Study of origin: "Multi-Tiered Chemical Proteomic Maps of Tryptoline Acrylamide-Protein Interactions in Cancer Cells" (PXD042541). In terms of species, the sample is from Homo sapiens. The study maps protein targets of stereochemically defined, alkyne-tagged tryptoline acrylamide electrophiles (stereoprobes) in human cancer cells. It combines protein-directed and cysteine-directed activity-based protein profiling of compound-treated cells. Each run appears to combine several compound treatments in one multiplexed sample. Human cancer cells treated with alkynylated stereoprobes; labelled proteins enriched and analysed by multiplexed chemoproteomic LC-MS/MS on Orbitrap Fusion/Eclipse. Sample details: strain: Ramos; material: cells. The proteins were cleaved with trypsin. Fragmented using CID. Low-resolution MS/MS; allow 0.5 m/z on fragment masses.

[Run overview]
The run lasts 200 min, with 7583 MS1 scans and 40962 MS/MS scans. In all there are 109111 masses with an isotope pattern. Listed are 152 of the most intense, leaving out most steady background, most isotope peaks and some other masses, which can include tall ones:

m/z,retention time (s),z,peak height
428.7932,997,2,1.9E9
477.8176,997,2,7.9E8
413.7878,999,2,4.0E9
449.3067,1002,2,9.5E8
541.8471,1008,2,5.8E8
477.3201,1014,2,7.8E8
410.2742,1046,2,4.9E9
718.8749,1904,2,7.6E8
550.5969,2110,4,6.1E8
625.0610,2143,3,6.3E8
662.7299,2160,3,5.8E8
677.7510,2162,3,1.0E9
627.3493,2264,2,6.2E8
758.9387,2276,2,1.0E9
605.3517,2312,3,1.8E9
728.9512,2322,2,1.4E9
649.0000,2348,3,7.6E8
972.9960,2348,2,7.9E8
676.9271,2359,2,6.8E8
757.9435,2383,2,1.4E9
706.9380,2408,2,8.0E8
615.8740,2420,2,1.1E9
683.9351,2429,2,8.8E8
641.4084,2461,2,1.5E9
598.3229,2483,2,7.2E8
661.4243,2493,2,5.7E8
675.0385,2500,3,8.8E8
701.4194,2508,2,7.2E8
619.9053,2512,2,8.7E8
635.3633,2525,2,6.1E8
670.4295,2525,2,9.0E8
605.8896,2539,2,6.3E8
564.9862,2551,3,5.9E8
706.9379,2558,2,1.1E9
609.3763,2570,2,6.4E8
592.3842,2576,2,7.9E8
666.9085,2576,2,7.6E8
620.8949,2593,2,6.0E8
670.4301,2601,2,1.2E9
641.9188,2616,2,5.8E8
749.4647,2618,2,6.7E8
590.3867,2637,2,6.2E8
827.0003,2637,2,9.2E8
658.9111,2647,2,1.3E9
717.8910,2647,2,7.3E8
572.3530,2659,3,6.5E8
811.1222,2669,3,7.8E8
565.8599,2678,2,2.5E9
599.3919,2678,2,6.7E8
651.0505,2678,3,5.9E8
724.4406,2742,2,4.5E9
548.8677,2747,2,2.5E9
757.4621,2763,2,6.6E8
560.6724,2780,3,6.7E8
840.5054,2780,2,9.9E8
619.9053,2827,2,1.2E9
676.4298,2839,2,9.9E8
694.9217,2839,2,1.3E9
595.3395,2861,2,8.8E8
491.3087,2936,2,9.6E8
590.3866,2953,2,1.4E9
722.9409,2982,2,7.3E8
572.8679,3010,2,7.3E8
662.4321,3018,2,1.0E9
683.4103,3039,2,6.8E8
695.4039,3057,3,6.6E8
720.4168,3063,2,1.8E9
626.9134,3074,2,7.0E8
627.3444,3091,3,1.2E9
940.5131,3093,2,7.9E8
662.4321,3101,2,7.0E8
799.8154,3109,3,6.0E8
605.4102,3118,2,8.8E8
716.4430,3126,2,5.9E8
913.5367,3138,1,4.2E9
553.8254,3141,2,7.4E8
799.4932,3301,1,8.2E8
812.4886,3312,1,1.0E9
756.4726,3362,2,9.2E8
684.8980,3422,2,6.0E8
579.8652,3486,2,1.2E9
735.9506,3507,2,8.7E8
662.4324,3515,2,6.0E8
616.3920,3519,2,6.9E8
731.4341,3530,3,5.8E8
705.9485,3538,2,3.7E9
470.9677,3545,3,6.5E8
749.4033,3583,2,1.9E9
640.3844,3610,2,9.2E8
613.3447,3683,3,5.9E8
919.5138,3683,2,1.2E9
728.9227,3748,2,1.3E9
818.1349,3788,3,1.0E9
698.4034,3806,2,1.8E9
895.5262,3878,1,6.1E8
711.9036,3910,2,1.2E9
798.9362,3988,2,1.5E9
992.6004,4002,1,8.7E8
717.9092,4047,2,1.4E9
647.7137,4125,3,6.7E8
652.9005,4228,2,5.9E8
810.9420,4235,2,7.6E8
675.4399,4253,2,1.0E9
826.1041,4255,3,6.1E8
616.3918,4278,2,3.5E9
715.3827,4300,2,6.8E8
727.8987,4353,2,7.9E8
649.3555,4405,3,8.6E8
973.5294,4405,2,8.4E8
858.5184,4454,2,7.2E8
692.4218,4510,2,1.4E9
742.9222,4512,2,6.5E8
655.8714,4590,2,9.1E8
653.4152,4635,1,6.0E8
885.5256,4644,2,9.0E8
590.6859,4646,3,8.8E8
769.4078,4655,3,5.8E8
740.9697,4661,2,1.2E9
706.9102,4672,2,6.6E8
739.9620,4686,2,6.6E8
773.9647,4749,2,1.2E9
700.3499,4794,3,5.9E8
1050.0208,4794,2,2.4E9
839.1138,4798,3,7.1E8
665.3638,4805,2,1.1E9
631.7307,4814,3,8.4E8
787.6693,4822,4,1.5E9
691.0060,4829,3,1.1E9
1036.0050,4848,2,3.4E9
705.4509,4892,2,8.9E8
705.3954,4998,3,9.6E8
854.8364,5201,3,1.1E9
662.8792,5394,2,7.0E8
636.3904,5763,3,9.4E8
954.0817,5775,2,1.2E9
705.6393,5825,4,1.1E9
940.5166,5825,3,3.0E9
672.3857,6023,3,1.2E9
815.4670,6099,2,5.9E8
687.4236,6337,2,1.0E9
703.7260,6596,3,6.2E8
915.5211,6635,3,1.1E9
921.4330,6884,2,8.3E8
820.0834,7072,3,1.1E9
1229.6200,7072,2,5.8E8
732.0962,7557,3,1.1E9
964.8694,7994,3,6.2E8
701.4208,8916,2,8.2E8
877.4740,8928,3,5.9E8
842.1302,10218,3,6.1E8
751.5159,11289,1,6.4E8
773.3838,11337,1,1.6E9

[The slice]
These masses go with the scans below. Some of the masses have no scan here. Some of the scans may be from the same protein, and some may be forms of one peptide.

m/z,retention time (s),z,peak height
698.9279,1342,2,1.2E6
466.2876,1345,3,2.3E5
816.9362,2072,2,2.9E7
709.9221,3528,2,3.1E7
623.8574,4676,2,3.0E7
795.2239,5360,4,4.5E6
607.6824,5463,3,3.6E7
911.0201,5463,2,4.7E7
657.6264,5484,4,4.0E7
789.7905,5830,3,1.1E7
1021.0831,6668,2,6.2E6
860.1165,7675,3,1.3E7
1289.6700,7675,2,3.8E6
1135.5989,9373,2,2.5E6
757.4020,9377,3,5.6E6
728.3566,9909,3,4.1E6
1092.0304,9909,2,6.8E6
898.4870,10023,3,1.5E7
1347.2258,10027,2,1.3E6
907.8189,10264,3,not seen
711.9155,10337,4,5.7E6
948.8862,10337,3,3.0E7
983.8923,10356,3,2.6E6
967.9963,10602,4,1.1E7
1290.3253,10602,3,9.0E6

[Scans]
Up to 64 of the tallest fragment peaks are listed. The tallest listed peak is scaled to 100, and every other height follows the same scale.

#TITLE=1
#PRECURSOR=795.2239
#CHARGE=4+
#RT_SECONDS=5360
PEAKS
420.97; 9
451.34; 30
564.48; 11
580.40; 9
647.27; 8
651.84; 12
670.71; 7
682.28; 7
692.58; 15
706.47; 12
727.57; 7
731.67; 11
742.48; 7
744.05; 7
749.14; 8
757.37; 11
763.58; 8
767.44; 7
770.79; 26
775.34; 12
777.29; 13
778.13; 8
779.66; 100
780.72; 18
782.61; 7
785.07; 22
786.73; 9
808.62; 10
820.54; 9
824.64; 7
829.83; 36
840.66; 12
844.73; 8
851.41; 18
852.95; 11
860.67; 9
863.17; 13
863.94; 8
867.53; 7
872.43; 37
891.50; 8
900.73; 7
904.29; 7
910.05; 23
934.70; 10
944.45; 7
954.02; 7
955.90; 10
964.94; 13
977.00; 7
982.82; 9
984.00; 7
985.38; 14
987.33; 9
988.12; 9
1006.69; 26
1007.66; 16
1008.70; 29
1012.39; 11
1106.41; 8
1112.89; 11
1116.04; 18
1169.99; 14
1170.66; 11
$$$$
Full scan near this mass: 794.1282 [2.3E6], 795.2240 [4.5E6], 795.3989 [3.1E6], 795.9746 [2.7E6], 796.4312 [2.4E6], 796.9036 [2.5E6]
Peak assignments:
451.34 → y1
564.48 → y2
779.66 → y4
964.94 → b3
863.17 → b10-H2O^2
872.43 → b10^2 or b18^3
780.72 → y4 13C
Matches:
1. [+304.2071]-NK[+304.2071]ILSILSQHINSNMPQSLK[+304.2071] (prob. 40%)
2. [+304.2071]-QPVSGLPITK[+304.2071]LIDPSDEQSLK[+304.2071] (prob. 5%)
More than one sequence is compatible with the scan.

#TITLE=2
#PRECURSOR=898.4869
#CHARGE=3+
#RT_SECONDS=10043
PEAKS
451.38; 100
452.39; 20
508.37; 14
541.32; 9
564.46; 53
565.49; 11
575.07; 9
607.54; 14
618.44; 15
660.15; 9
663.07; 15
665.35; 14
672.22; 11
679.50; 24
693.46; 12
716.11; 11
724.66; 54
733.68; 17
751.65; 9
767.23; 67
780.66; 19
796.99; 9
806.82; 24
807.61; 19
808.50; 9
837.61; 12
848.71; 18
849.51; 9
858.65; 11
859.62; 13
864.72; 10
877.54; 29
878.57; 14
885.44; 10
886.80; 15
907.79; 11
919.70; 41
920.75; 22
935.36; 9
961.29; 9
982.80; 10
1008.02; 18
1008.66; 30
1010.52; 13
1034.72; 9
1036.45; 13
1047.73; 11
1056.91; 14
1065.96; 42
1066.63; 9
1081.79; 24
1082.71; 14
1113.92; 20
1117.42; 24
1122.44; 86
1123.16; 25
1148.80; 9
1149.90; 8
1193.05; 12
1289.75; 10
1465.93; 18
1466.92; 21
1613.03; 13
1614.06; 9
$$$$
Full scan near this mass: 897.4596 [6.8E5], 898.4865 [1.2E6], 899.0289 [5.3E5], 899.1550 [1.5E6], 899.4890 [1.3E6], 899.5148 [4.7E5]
Peak assignments:
451.38 → y1
564.46 → y2
780.66 → y4
1081.79 → y6
693.46 → b3
919.70 → b5
1034.72 → b6
1148.80 → b7
618.44 → b8^2
1465.93 → b10
733.68 → b10^2
1613.03 → b11
1008.02 → b14^2
1065.96 → b15^2
1122.44 → b16^2
877.54 → y5-H2O
660.15 → b9-H2O^2
724.66 → b10-H2O^2
679.50 → y3 or y8^2
452.39 → y1 13C
565.49 → y2 13C
878.57 → y5-H2O 13C
920.75 → b5 13C
1082.71 → y6 13C
1614.06 → b11 13C
Matches:
1. [+304.2071]-QLFLIDNSTEFWDTDIK[+304.2071] (prob. 99%)

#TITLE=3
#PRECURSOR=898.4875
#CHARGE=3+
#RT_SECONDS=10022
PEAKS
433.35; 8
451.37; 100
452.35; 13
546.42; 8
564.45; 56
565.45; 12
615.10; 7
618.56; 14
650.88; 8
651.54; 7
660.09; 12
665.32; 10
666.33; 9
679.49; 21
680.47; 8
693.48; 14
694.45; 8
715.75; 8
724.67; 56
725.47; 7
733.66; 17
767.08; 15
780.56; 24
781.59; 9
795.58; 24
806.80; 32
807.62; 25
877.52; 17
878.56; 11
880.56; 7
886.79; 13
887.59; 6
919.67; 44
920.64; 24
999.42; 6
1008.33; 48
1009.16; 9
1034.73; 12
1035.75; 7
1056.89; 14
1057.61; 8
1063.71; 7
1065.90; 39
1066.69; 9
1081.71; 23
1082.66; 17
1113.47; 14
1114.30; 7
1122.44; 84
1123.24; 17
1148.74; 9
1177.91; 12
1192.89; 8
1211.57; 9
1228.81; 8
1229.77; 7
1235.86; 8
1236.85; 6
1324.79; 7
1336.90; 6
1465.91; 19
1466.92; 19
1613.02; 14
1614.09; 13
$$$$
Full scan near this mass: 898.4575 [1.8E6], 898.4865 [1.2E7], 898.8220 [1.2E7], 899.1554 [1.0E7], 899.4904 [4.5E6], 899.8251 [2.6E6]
Same precursor as scan 2 and at about the same time. Shared peaks include that scan's b11, b14^2, b15^2, b16^2, y1, y2, y4 and y6.
Peak assignments:
451.37 → y1
564.45 → y2
679.49 → y3
780.56 → y4
1081.71 → y6
1228.81 → y7
615.10 → y7^2
433.35 → b1
546.42 → b2
693.48 → b3
919.67 → b5
1034.73 → b6
1148.74 → b7
1235.86 → b8
618.56 → b8^2
1336.90 → b9
1465.91 → b10
733.66 → b10^2
1613.02 → b11
806.80 → b11^2
1008.33 → b14^2
1065.90 → b15^2
1122.44 → b16^2
877.52 → y5-H2O
1063.71 → y6-H2O
660.09 → b9-H2O^2
724.67 → b10-H2O^2
452.35 → y1 13C
565.45 → y2 13C
680.47 → y3 13C
694.45 → b3 13C
781.59 → y4 13C
920.64 → b5 13C
1035.75 → b6 13C
1082.66 → y6 13C
1229.77 → y7 13C
1236.85 → b8 13C
1466.92 → b10 13C
1614.09 → b11 13C
Matches:
1. [+304.2071]-QLFLIDNSTEFWDTDIK[+304.2071] (prob. 99%)

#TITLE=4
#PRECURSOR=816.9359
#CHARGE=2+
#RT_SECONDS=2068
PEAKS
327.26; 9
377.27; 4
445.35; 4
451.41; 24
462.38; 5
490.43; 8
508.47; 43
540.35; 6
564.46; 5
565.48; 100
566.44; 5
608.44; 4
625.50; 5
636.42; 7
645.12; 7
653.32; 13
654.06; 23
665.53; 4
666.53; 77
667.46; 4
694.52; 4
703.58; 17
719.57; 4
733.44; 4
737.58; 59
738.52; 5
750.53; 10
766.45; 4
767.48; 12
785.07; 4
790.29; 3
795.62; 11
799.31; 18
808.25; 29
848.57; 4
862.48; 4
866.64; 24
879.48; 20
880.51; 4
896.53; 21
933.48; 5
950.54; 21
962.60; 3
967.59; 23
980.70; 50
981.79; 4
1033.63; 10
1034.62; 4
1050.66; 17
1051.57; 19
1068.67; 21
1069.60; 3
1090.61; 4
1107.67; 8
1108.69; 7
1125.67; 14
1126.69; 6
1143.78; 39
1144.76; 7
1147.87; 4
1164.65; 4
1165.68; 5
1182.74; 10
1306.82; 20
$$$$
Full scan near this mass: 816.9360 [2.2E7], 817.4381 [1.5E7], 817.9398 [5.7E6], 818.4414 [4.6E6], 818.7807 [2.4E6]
Peak assignments: none
Matches: not identified

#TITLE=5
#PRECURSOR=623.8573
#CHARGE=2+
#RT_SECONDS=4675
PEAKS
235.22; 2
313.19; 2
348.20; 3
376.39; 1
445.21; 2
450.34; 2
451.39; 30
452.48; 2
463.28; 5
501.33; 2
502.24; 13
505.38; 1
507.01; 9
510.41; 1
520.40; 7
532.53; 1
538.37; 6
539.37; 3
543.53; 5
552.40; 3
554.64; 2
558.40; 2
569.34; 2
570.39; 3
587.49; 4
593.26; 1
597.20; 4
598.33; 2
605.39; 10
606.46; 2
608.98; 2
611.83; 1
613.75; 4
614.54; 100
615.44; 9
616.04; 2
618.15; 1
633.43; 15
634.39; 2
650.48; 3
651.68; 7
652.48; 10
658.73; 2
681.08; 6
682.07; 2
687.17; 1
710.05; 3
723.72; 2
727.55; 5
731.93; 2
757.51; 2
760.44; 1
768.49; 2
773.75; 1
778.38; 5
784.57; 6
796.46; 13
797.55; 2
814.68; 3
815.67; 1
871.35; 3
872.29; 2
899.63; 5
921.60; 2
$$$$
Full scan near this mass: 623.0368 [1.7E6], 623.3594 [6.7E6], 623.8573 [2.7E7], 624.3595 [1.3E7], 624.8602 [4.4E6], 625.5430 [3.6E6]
Peak assignments:
451.39 → y1
614.54 → y2
727.55 → y3
784.57 → y4
899.63 → y5
450.34 → y5^2
507.01 → y6^2
348.20 → b3
463.28 → b4
520.40 → b5
633.43 → b6
796.46 → b7
502.24 → b5-H2O
778.38 → b7-H2O
605.39 → a6
452.48 → y1 13C
634.39 → b6 13C
797.55 → b7 13C
Matches:
1. SFLDGIYK[+304.2071] (prob. 99%)

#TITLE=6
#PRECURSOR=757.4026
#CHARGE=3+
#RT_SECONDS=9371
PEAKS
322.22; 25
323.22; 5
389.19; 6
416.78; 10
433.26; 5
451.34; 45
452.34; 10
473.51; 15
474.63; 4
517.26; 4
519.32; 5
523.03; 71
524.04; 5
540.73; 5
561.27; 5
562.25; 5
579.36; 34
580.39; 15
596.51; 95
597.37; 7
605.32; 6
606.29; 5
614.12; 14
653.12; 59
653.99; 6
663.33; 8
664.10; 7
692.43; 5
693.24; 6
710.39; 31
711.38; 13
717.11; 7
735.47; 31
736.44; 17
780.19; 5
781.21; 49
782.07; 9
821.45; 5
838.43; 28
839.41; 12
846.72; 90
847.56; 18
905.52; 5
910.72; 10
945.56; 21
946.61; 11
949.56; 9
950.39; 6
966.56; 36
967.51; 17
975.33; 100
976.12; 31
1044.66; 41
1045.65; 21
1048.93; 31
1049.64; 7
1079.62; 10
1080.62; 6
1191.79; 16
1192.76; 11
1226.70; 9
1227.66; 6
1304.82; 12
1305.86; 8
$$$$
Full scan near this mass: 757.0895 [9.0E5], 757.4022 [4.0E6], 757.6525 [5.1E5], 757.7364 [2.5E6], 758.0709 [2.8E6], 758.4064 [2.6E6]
Peak assignments:
322.22 → y2
451.34 → y3
579.36 → y4
710.39 → y5
838.43 → y6
966.56 → y7
1079.62 → y8
1226.70 → y9
614.12 → y9^2
663.33 → y10^2
519.32 → b2
735.47 → b4
416.78 → b5^2
945.56 → b6
473.51 → b6^2
1044.66 → b7
523.03 → b7^2
1191.79 → b8
596.51 → b8^2
1304.82 → b9
653.12 → b9^2
717.11 → b10^2
781.21 → b11^2
846.72 → b12^2
910.72 → b13^2
975.33 → b14^2
1048.93 → b15^2
433.26 → y3-H2O
561.27 → y4-H2O
562.25 → y4-NH3
692.43 → y5-H2O
821.45 → y6-NH3
949.56 → y7-NH3
452.34 → y3 13C
580.39 → y4 13C
711.38 → y5 13C
736.44 → b4 13C
839.41 → y6 13C
946.61 → b6 13C
950.39 → y7-NH3 13C
967.51 → y7 13C
1045.65 → b7 13C
1080.62 → y8 13C
1192.76 → b8 13C
1227.66 → y9 13C
1305.86 → b9 13C
Matches:
1. [+304.2071]-DVSEPIVFLQQMQEFR (prob. 99%)

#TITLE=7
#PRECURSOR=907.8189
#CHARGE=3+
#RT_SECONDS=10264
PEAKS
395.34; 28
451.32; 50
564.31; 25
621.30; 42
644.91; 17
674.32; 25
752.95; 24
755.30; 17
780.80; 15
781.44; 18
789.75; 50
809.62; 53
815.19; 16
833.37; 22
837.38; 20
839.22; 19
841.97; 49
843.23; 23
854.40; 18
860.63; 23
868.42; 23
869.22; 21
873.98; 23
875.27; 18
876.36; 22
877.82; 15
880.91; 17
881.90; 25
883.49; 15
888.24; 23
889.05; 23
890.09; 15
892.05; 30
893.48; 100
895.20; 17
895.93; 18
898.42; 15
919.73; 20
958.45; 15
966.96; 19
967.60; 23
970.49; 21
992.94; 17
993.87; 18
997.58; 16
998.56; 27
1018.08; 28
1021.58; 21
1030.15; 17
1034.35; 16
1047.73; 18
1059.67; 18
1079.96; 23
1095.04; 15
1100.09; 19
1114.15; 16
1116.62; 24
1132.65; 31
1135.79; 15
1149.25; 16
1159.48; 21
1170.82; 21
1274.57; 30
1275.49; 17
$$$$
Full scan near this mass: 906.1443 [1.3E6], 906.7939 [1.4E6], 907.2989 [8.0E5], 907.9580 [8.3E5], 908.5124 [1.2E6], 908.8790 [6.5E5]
Peak assignments:
451.32 → y1
564.31 → y2
789.75 → y4
644.91 → y9^2
854.40 → y13^2
919.73 → y14^2
1021.58 → y16^2
752.95 → b11^2
809.62 → b12^2
1079.96 → b17^2
997.58 → b6-H2O
Matches:
1. [+304.2071]-DFLGFMDTDSALSEVPQLK[+304.2071] (prob. 99%)

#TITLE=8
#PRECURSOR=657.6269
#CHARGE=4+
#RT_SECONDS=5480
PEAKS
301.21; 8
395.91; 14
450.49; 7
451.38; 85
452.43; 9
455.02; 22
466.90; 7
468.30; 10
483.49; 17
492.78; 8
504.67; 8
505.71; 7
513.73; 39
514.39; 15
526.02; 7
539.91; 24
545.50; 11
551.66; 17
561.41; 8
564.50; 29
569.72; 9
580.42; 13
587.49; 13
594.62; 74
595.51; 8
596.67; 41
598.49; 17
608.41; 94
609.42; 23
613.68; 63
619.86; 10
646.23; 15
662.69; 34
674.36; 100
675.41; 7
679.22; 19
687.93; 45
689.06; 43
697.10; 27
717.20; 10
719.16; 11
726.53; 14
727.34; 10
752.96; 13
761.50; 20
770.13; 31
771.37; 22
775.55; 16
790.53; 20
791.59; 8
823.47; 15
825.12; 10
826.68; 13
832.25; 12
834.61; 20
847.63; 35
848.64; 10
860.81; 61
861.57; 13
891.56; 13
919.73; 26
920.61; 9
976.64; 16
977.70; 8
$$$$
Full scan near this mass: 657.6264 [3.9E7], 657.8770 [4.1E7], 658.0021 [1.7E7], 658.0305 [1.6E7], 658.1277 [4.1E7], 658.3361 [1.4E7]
Peak assignments:
451.38 → y1
564.50 → y2
790.53 → y4
395.91 → y4^2
847.63 → y5
976.64 → y6
662.69 → y9^2
719.16 → y10^2
775.55 → y11^2
832.25 → y12^2
860.81 → y13^2
674.36 → y15^3
608.41 → b3
455.02 → b5^2
483.49 → b6^2
539.91 → b7^2
596.67 → b8^2
770.13 → b11^2
513.73 → b11^3
826.68 → b12^2
594.62 → b13^3
919.73 → b14^2
580.42 → a3
452.43 → y1 13C
609.42 → b3 13C
791.59 → y4 13C
848.64 → y5 13C
977.70 → y6 13C
Matches:
1. [+304.2071]-STDYHGLLLPHIEGPEIK[+304.2071] (prob. 99%)

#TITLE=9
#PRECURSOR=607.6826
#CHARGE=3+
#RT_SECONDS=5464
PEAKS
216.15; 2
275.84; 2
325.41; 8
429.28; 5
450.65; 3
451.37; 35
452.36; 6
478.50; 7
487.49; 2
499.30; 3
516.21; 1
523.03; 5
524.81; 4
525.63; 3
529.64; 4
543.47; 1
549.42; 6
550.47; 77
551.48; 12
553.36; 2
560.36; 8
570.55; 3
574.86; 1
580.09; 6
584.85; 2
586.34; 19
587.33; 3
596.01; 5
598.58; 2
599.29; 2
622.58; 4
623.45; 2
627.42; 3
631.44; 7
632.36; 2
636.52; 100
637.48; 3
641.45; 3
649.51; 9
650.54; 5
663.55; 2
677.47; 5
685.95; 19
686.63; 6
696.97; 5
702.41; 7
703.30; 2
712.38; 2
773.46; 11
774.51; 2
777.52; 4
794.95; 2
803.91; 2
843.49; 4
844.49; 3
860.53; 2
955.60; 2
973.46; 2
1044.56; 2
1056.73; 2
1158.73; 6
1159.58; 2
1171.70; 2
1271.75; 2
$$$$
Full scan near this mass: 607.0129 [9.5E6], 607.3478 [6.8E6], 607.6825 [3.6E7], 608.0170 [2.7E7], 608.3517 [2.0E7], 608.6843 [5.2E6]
Peak assignments:
451.37 → y1
550.47 → y2
777.52 → y4
596.01 → y9^2
696.97 → y11^2
216.15 → b2
429.28 → b4
560.36 → b5
702.41 → b7
773.46 → b8
860.53 → b9
487.49 → b10^2
1044.56 → b11
523.03 → b11^2
1158.73 → b12
580.09 → b12^2
1271.75 → b13
636.52 → b13^2
685.95 → b14^2
622.58 → y10-H2O^2
843.49 → b9-NH3
478.50 → b10-H2O^2
627.42 → b13-H2O^2
452.36 → y1 13C
551.48 → y2 13C
703.30 → b7 13C
774.51 → b8 13C
1159.58 → b12 13C
Matches:
1. SQNVMAAASIANIVK[+304.2071] (prob. 99%)

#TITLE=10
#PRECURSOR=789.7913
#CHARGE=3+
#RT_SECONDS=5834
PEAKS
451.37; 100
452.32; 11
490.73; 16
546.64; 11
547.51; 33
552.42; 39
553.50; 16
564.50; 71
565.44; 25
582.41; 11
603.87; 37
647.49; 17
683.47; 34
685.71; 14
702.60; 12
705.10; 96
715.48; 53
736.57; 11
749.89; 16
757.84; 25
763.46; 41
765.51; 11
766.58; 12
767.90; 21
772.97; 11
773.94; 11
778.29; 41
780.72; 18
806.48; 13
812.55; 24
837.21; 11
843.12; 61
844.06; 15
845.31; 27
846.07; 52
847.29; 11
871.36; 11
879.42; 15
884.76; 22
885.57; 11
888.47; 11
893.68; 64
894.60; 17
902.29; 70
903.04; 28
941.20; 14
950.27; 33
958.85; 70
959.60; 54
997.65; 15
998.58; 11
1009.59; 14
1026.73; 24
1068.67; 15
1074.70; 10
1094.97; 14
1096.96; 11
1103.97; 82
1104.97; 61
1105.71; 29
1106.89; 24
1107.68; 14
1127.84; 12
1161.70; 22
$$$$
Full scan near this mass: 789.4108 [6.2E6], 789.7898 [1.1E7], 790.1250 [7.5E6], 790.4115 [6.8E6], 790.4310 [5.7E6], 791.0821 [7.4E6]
Peak assignments:
451.37 → y1
582.41 → y2
683.47 → y3
812.55 → y4
959.60 → y5
1074.70 → y6
1161.70 → y7
547.51 → b4^2
603.87 → b5^2
647.49 → b6^2
705.10 → b7^2
778.29 → b8^2
843.12 → b9^2
893.68 → b10^2
564.50 → y2-H2O
452.32 → y1 13C
565.44 → y2-H2O 13C
Matches:
1. [+304.2071]-K[+304.2071]NEILSDFETMK[+304.2071] (prob. 99%)

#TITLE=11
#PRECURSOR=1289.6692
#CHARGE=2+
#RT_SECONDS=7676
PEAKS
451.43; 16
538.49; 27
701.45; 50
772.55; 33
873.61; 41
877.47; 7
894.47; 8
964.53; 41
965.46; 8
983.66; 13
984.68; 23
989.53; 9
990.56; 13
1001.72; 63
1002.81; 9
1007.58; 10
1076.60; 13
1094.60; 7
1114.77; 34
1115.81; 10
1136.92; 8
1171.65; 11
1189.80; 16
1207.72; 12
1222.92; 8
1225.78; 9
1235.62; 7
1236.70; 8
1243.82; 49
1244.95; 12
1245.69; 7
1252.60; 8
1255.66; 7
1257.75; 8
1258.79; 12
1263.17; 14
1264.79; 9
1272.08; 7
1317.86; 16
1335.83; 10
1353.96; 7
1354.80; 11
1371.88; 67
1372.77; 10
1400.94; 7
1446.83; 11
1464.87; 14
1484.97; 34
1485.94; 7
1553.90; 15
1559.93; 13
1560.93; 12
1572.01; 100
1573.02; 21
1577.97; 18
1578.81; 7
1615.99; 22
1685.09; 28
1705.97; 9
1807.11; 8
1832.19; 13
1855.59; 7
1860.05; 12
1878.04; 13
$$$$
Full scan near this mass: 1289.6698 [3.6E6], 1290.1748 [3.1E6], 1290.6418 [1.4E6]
Peak assignments:
451.43 → y1
538.49 → y2
701.45 → y3
772.55 → y4
873.61 → y5
1001.72 → y6
1114.77 → y7
1243.82 → y8
1371.88 → y9
1484.97 → y10
1572.01 → y11
1685.09 → y12
1832.19 → y13
894.47 → b8
1007.58 → b9
1094.60 → b10
1207.72 → b11
1335.83 → b12
1464.87 → b13
1577.97 → b14
1705.97 → b15
1807.11 → b16
1878.04 → b17
983.66 → y6-H2O
984.68 → y6-NH3
1225.78 → y8-H2O
1353.96 → y9-H2O
1354.80 → y9-NH3
1553.90 → y11-H2O
877.47 → b8-NH3
989.53 → b9-H2O
990.56 → b9-NH3
1076.60 → b10-H2O
1189.80 → b11-H2O
1317.86 → b12-H2O
1446.83 → b13-H2O
1559.93 → b14-H2O
1860.05 → b17-H2O
1002.81 → y6 13C
1115.81 → y7 13C
1244.95 → y8 13C
1372.77 → y9 13C
1485.94 → y10 13C
1560.93 → b14-H2O 13C
1573.02 → y11 13C
1578.81 → b14 13C
Matches:
1. TEDLSSNFLSLQEIQTAYSK[+304.2071] (prob. 99%)

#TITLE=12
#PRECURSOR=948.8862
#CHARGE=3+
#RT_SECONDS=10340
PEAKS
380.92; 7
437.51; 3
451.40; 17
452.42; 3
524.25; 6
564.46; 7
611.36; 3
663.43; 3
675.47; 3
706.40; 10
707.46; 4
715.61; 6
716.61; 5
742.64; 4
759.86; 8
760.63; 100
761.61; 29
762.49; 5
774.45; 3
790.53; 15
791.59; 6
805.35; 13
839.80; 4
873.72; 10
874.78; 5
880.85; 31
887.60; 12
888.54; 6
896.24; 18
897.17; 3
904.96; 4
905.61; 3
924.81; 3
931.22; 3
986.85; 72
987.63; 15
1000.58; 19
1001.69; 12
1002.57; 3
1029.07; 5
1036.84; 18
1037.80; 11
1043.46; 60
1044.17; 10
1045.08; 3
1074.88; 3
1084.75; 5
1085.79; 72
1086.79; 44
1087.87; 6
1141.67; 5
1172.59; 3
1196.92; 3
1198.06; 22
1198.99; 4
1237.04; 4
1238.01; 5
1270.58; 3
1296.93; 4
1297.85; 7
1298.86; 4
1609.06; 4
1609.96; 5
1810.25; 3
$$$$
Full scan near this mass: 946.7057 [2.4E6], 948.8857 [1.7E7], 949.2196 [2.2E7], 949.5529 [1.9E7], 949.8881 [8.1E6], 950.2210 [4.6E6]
Peak assignments:
451.40 → y1
564.46 → y2
663.43 → y3
760.63 → y4
380.92 → y4^2
873.72 → y5
437.51 → y5^2
1036.84 → y6
1237.04 → y8
880.85 → y13^2
790.53 → b4
887.60 → b5
1085.79 → b7
1297.85 → b9
1609.06 → b12
805.35 → b12^2
986.85 → b15^2
1043.46 → b16^2
1198.06 → b19^2
742.64 → y4-H2O
896.24 → b14-H2O^2
452.42 → y1 13C
761.61 → y4 13C
791.59 → b4 13C
874.78 → y5 13C
888.54 → b5 13C
1037.80 → y6 13C
1086.79 → b7 13C
1298.86 → b9 13C
Matches:
1. [+304.2071]-DLQEPVVPDPDVSIYLPVLK[+304.2071] (prob. 99%)

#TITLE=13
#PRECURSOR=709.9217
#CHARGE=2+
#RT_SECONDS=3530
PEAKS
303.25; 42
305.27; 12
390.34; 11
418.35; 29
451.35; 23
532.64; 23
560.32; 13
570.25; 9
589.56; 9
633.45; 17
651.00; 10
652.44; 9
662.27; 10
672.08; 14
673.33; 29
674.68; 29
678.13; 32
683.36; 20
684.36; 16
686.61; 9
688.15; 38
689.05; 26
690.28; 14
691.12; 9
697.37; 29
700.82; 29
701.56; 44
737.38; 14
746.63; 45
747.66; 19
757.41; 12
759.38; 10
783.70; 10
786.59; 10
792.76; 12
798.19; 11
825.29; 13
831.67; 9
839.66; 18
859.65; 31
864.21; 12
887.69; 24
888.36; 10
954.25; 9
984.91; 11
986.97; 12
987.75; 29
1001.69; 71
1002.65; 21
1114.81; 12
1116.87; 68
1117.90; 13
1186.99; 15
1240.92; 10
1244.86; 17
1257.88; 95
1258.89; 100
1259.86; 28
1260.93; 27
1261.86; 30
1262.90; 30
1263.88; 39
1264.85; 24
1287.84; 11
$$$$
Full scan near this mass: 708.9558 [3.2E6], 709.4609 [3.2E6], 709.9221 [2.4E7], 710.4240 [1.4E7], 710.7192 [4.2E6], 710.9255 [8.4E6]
Peak assignments:
303.25 → y2
560.32 → y4
673.33 → y5
786.59 → y6
887.69 → y7
1001.69 → y8
418.35 → b1
532.64 → b2
633.45 → b3
746.63 → b4
859.65 → b5
987.75 → b6
1116.87 → b7
1244.86 → b8
390.34 → a1
747.66 → b4 13C
1002.65 → y8 13C
1117.90 → b7 13C
Matches:
1. [+304.2071]-LNTILQEQR (prob. 99%)

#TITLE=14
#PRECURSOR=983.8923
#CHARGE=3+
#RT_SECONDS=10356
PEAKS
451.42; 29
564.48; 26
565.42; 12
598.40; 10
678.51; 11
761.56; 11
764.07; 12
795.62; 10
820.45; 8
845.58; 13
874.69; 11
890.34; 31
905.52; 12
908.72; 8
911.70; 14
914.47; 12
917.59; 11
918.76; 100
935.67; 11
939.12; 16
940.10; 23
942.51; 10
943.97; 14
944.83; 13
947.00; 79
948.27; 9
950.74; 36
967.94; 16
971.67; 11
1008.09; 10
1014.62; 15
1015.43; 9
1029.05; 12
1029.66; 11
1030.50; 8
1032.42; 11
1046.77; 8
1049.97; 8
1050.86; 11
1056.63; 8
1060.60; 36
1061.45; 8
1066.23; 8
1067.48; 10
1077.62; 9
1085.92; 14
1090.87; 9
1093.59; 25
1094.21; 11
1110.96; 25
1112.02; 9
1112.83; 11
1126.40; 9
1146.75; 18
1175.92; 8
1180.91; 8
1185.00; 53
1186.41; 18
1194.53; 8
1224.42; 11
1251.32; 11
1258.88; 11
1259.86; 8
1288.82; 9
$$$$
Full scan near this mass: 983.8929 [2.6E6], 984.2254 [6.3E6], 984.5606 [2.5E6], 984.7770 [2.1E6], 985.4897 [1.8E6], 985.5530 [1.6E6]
Peak assignments:
451.42 → y1
564.48 → y2
1258.88 → y20^2
761.56 → b11^2
874.69 → b13^2
1014.62 → b15^2
565.42 → y2 13C
Matches:
1. [+304.2071]-EVTLHLLPGEQLLC[+47.9847]EASTVLK[+304.2071] (prob. 35%)

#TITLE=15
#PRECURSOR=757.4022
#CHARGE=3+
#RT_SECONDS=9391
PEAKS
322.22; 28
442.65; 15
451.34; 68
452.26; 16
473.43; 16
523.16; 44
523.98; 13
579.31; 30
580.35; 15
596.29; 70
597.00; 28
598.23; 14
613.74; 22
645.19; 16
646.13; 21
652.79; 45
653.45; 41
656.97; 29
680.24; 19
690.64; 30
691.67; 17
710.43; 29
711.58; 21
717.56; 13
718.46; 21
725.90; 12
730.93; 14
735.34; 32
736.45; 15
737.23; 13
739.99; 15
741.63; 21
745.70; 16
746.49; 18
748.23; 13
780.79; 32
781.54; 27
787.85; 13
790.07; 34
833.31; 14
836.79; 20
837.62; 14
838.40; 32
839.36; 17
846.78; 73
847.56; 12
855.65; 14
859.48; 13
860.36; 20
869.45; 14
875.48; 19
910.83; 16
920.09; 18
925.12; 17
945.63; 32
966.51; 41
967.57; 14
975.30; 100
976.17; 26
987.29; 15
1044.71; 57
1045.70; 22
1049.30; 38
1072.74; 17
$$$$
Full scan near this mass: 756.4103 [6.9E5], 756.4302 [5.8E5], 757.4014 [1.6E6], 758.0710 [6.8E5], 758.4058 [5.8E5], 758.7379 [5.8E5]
Same precursor as scan 6 and at about the same time. Recurring here: that scan's b13^2, b14^2, y2, y3, y4, y5, y6 and y7.
Peak assignments:
322.22 → y2
451.34 → y3
579.31 → y4
710.43 → y5
838.40 → y6
966.51 → y7
833.31 → y13^2
735.34 → b4
945.63 → b6
1044.71 → b7
596.29 → b8^2
652.79 → b9^2
780.79 → b11^2
846.78 → b12^2
910.83 → b13^2
975.30 → b14^2
452.26 → y3 13C
580.35 → y4 13C
736.45 → b4 13C
839.36 → y6 13C
967.57 → y7 13C
1045.70 → b7 13C
Matches:
1. [+304.2071]-DVSEPIVFLQQMQEFR (prob. 99%)

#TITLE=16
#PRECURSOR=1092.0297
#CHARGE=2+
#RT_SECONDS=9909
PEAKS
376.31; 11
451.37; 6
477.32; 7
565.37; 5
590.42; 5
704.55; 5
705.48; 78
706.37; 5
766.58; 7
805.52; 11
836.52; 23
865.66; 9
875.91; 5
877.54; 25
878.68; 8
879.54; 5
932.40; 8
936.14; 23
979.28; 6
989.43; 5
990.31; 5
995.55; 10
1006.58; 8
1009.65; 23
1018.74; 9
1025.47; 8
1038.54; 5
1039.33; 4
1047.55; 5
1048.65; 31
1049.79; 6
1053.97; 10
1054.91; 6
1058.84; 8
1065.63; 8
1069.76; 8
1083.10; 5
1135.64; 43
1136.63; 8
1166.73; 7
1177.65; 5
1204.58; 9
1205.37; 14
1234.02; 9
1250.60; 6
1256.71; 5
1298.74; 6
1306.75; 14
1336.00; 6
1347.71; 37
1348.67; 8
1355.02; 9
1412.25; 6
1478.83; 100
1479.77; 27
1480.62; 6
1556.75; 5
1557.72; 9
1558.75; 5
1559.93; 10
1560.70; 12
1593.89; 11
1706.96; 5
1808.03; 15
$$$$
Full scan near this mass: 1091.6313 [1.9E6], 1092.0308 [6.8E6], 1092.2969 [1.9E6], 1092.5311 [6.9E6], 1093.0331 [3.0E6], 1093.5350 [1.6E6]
Peak assignments:
877.54 → y6
1006.58 → y7
1135.64 → y8
1250.60 → y9
1347.71 → y10
1478.83 → y11
1593.89 → y12
1706.96 → y13
1808.03 → y14
376.31 → b1
477.32 → b2
590.42 → b3
705.48 → b4
836.52 → b5
1048.65 → b7
1177.65 → b8
1306.75 → b9
805.52 → b11^2
936.14 → b13^2
1009.65 → b14^2
1083.10 → precursor-H2O^2
706.37 → b4 13C
878.68 → y6 13C
1049.79 → b7 13C
1136.63 → y8 13C
1348.67 → y10 13C
1479.77 → y11 13C
Matches:
1. [+304.2071]-ATLDMPDEEFRFNFF (prob. 99%)

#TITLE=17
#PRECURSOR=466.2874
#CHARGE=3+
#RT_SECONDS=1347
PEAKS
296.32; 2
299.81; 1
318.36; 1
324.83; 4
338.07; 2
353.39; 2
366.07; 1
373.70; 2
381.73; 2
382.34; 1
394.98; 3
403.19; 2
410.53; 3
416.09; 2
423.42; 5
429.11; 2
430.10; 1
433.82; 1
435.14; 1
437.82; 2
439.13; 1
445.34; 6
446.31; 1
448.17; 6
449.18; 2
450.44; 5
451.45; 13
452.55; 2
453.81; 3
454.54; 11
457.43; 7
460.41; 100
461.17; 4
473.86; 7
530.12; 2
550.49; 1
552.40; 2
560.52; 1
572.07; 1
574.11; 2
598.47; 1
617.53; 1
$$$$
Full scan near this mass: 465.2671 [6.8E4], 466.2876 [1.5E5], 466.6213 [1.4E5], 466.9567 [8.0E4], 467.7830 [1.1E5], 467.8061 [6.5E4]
Peak assignments:
451.45 → y1
552.40 → y2
460.41 → precursor-H2O^3
452.55 → y1 13C
Matches:
1. [+304.2071]-GVVGGGGGTK[+304.2071] (prob. 99%)

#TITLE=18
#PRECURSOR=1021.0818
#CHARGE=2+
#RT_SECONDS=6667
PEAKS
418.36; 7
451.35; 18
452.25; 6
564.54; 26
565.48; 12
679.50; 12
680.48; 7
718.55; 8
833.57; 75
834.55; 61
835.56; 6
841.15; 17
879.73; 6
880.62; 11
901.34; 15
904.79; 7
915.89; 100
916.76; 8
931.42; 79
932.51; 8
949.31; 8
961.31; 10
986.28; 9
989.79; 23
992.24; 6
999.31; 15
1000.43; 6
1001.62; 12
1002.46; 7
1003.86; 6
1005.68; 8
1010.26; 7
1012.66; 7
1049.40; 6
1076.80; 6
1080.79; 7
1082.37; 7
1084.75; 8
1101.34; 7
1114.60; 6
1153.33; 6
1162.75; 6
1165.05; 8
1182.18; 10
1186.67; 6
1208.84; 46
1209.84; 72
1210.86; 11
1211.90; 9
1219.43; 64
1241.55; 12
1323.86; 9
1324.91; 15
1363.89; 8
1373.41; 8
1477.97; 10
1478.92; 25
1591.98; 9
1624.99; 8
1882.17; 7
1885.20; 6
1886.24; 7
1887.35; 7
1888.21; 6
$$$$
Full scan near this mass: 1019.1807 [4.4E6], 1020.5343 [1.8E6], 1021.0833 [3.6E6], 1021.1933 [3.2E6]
Peak assignments:
451.35 → y1
564.54 → y2
679.50 → y3
879.73 → y5
1208.84 → y8
1323.86 → y9
418.36 → b1
718.55 → b4
833.57 → b5
1162.75 → b8
1477.97 → b11
452.25 → y1 13C
565.48 → y2 13C
680.48 → y3 13C
Matches:
1. [+304.2071]-LNSVDPTMSIDLK[+304.2071] (prob. 99%)

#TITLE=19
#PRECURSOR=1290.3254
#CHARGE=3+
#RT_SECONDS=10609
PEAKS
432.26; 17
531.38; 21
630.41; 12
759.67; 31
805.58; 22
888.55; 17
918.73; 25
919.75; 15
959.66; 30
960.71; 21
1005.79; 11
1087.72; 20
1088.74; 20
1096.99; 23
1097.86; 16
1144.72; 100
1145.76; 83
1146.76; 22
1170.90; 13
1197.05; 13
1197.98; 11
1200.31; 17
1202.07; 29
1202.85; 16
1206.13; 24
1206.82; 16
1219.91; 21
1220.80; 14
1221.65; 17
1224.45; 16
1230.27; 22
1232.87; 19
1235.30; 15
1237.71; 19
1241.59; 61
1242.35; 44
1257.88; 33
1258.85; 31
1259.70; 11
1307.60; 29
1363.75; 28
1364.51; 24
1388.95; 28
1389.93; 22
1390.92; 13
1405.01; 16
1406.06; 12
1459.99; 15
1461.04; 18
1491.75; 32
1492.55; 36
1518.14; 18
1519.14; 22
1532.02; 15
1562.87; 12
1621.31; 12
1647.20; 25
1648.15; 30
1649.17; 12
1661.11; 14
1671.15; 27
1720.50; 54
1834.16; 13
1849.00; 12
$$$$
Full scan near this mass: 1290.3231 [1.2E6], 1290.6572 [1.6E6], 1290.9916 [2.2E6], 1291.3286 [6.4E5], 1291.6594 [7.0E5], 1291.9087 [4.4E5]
Peak assignments:
531.38 → y4
759.67 → y6
888.55 → y7
959.66 → y8
1087.72 → y9
1144.72 → y10
1257.88 → y11
1388.95 → y12
1459.99 → y13
805.58 → b6
918.73 → b7
1005.79 → b8
1219.91 → b10
1405.01 → b12
1518.14 → b13
1647.20 → b14
1241.59 → b22^2
1491.75 → b27^2
1224.45 → y22-H2O^2
1088.74 → b9-H2O
1096.99 → b19-H2O^2
1197.05 → b21-H2O^2
1661.11 → b30-H2O^2
919.75 → b7 13C
960.71 → y8 13C
1145.76 → y10 13C
1220.80 → b10 13C
1258.85 → y11 13C
1389.93 → y12 13C
1406.06 → b12 13C
1648.15 → b14 13C
Matches:
1. [+304.2071]-ASGATILSTLANLEGEETFEAAMLGQAEEVVQER (prob. 99%)

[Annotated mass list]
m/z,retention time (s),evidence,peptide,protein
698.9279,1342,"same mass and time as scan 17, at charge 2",[+304.2071]-GVVGGGGGTK[+304.2071],MTMR12
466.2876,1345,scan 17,[+304.2071]-GVVGGGGGTK[+304.2071],MTMR12
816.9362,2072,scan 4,unknown,-
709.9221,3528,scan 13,[+304.2071]-LNTILQEQR,TRIM13
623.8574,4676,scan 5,SFLDGIYK[+304.2071],MTMR12
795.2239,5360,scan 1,[+304.2071]-NK[+304.2071]ILSILSQHINSNMPQSLK[+304.2071] (only a guess),"MGA, if the peptide is right"
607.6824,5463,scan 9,SQNVMAAASIANIVK[+304.2071],TCP1
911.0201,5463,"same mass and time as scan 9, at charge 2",SQNVMAAASIANIVK[+304.2071],TCP1
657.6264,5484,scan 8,[+304.2071]-STDYHGLLLPHIEGPEIK[+304.2071],MTMR12
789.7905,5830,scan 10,[+304.2071]-K[+304.2071]NEILSDFETMK[+304.2071],TRIM13
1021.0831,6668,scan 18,[+304.2071]-LNSVDPTMSIDLK[+304.2071],MGA
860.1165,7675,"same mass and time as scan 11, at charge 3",TEDLSSNFLSLQEIQTAYSK[+304.2071],MTMR12
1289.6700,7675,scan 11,TEDLSSNFLSLQEIQTAYSK[+304.2071],MTMR12
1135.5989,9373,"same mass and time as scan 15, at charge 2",[+304.2071]-DVSEPIVFLQQMQEFR,TRIM13
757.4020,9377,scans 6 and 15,[+304.2071]-DVSEPIVFLQQMQEFR,TRIM13
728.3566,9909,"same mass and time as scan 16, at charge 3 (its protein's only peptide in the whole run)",[+304.2071]-ATLDMPDEEFRFNFF,C8orf33 (rests on one peptide)
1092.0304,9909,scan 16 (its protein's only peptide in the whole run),[+304.2071]-ATLDMPDEEFRFNFF,C8orf33 (rests on one peptide)
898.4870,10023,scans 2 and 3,[+304.2071]-QLFLIDNSTEFWDTDIK[+304.2071],MTMR12
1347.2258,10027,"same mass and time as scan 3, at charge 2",[+304.2071]-QLFLIDNSTEFWDTDIK[+304.2071],MTMR12
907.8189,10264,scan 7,[+304.2071]-DFLGFMDTDSALSEVPQLK[+304.2071],MGA
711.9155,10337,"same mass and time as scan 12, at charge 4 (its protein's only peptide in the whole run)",[+304.2071]-DLQEPVVPDPDVSIYLPVLK[+304.2071],HUS1 (rests on one peptide)
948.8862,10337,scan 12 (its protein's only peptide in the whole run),[+304.2071]-DLQEPVVPDPDVSIYLPVLK[+304.2071],HUS1 (rests on one peptide)
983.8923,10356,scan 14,[+304.2071]-EVTLHLLPGEQLLC[+47.9847]EASTVLK[+304.2071] (only a guess),"MTMR12, if the peptide is right"
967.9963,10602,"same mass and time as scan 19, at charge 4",[+304.2071]-ASGATILSTLANLEGEETFEAAMLGQAEEVVQER,TCP1
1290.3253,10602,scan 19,[+304.2071]-ASGATILSTLANLEGEETFEAAMLGQAEEVVQER,TCP1

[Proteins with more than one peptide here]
- Scans 2, 3, 5, 8, 11 and 17: 5 peptides of Myotubularin-related protein 12 (MTMR12, Q9C0I1). These scans cover residues 5-14, 295-302, 314-333, 336-352 and 620-637 of its 747 residues. Scan 14 may belong here too.
- Scans 6, 10, 13 and 15: 3 peptides of E3 ubiquitin-protein ligase TRIM13 (TRIM13, O60858). These scans cover residues 197-208, 222-230 and 241-256 of its 407 residues.
- Scans 7 and 18: 2 peptides of MAX gene-associated protein (MGA, Q8IWI9). These scans cover residues 331-349 and 734-746 of its 3065 residues. Scan 1 may belong here too.
- Scans 9 and 19: 2 peptides of T-complex protein 1 subunit alpha (TCP1, P17987). These scans cover residues 19-33 and 322-355 of its 556 residues.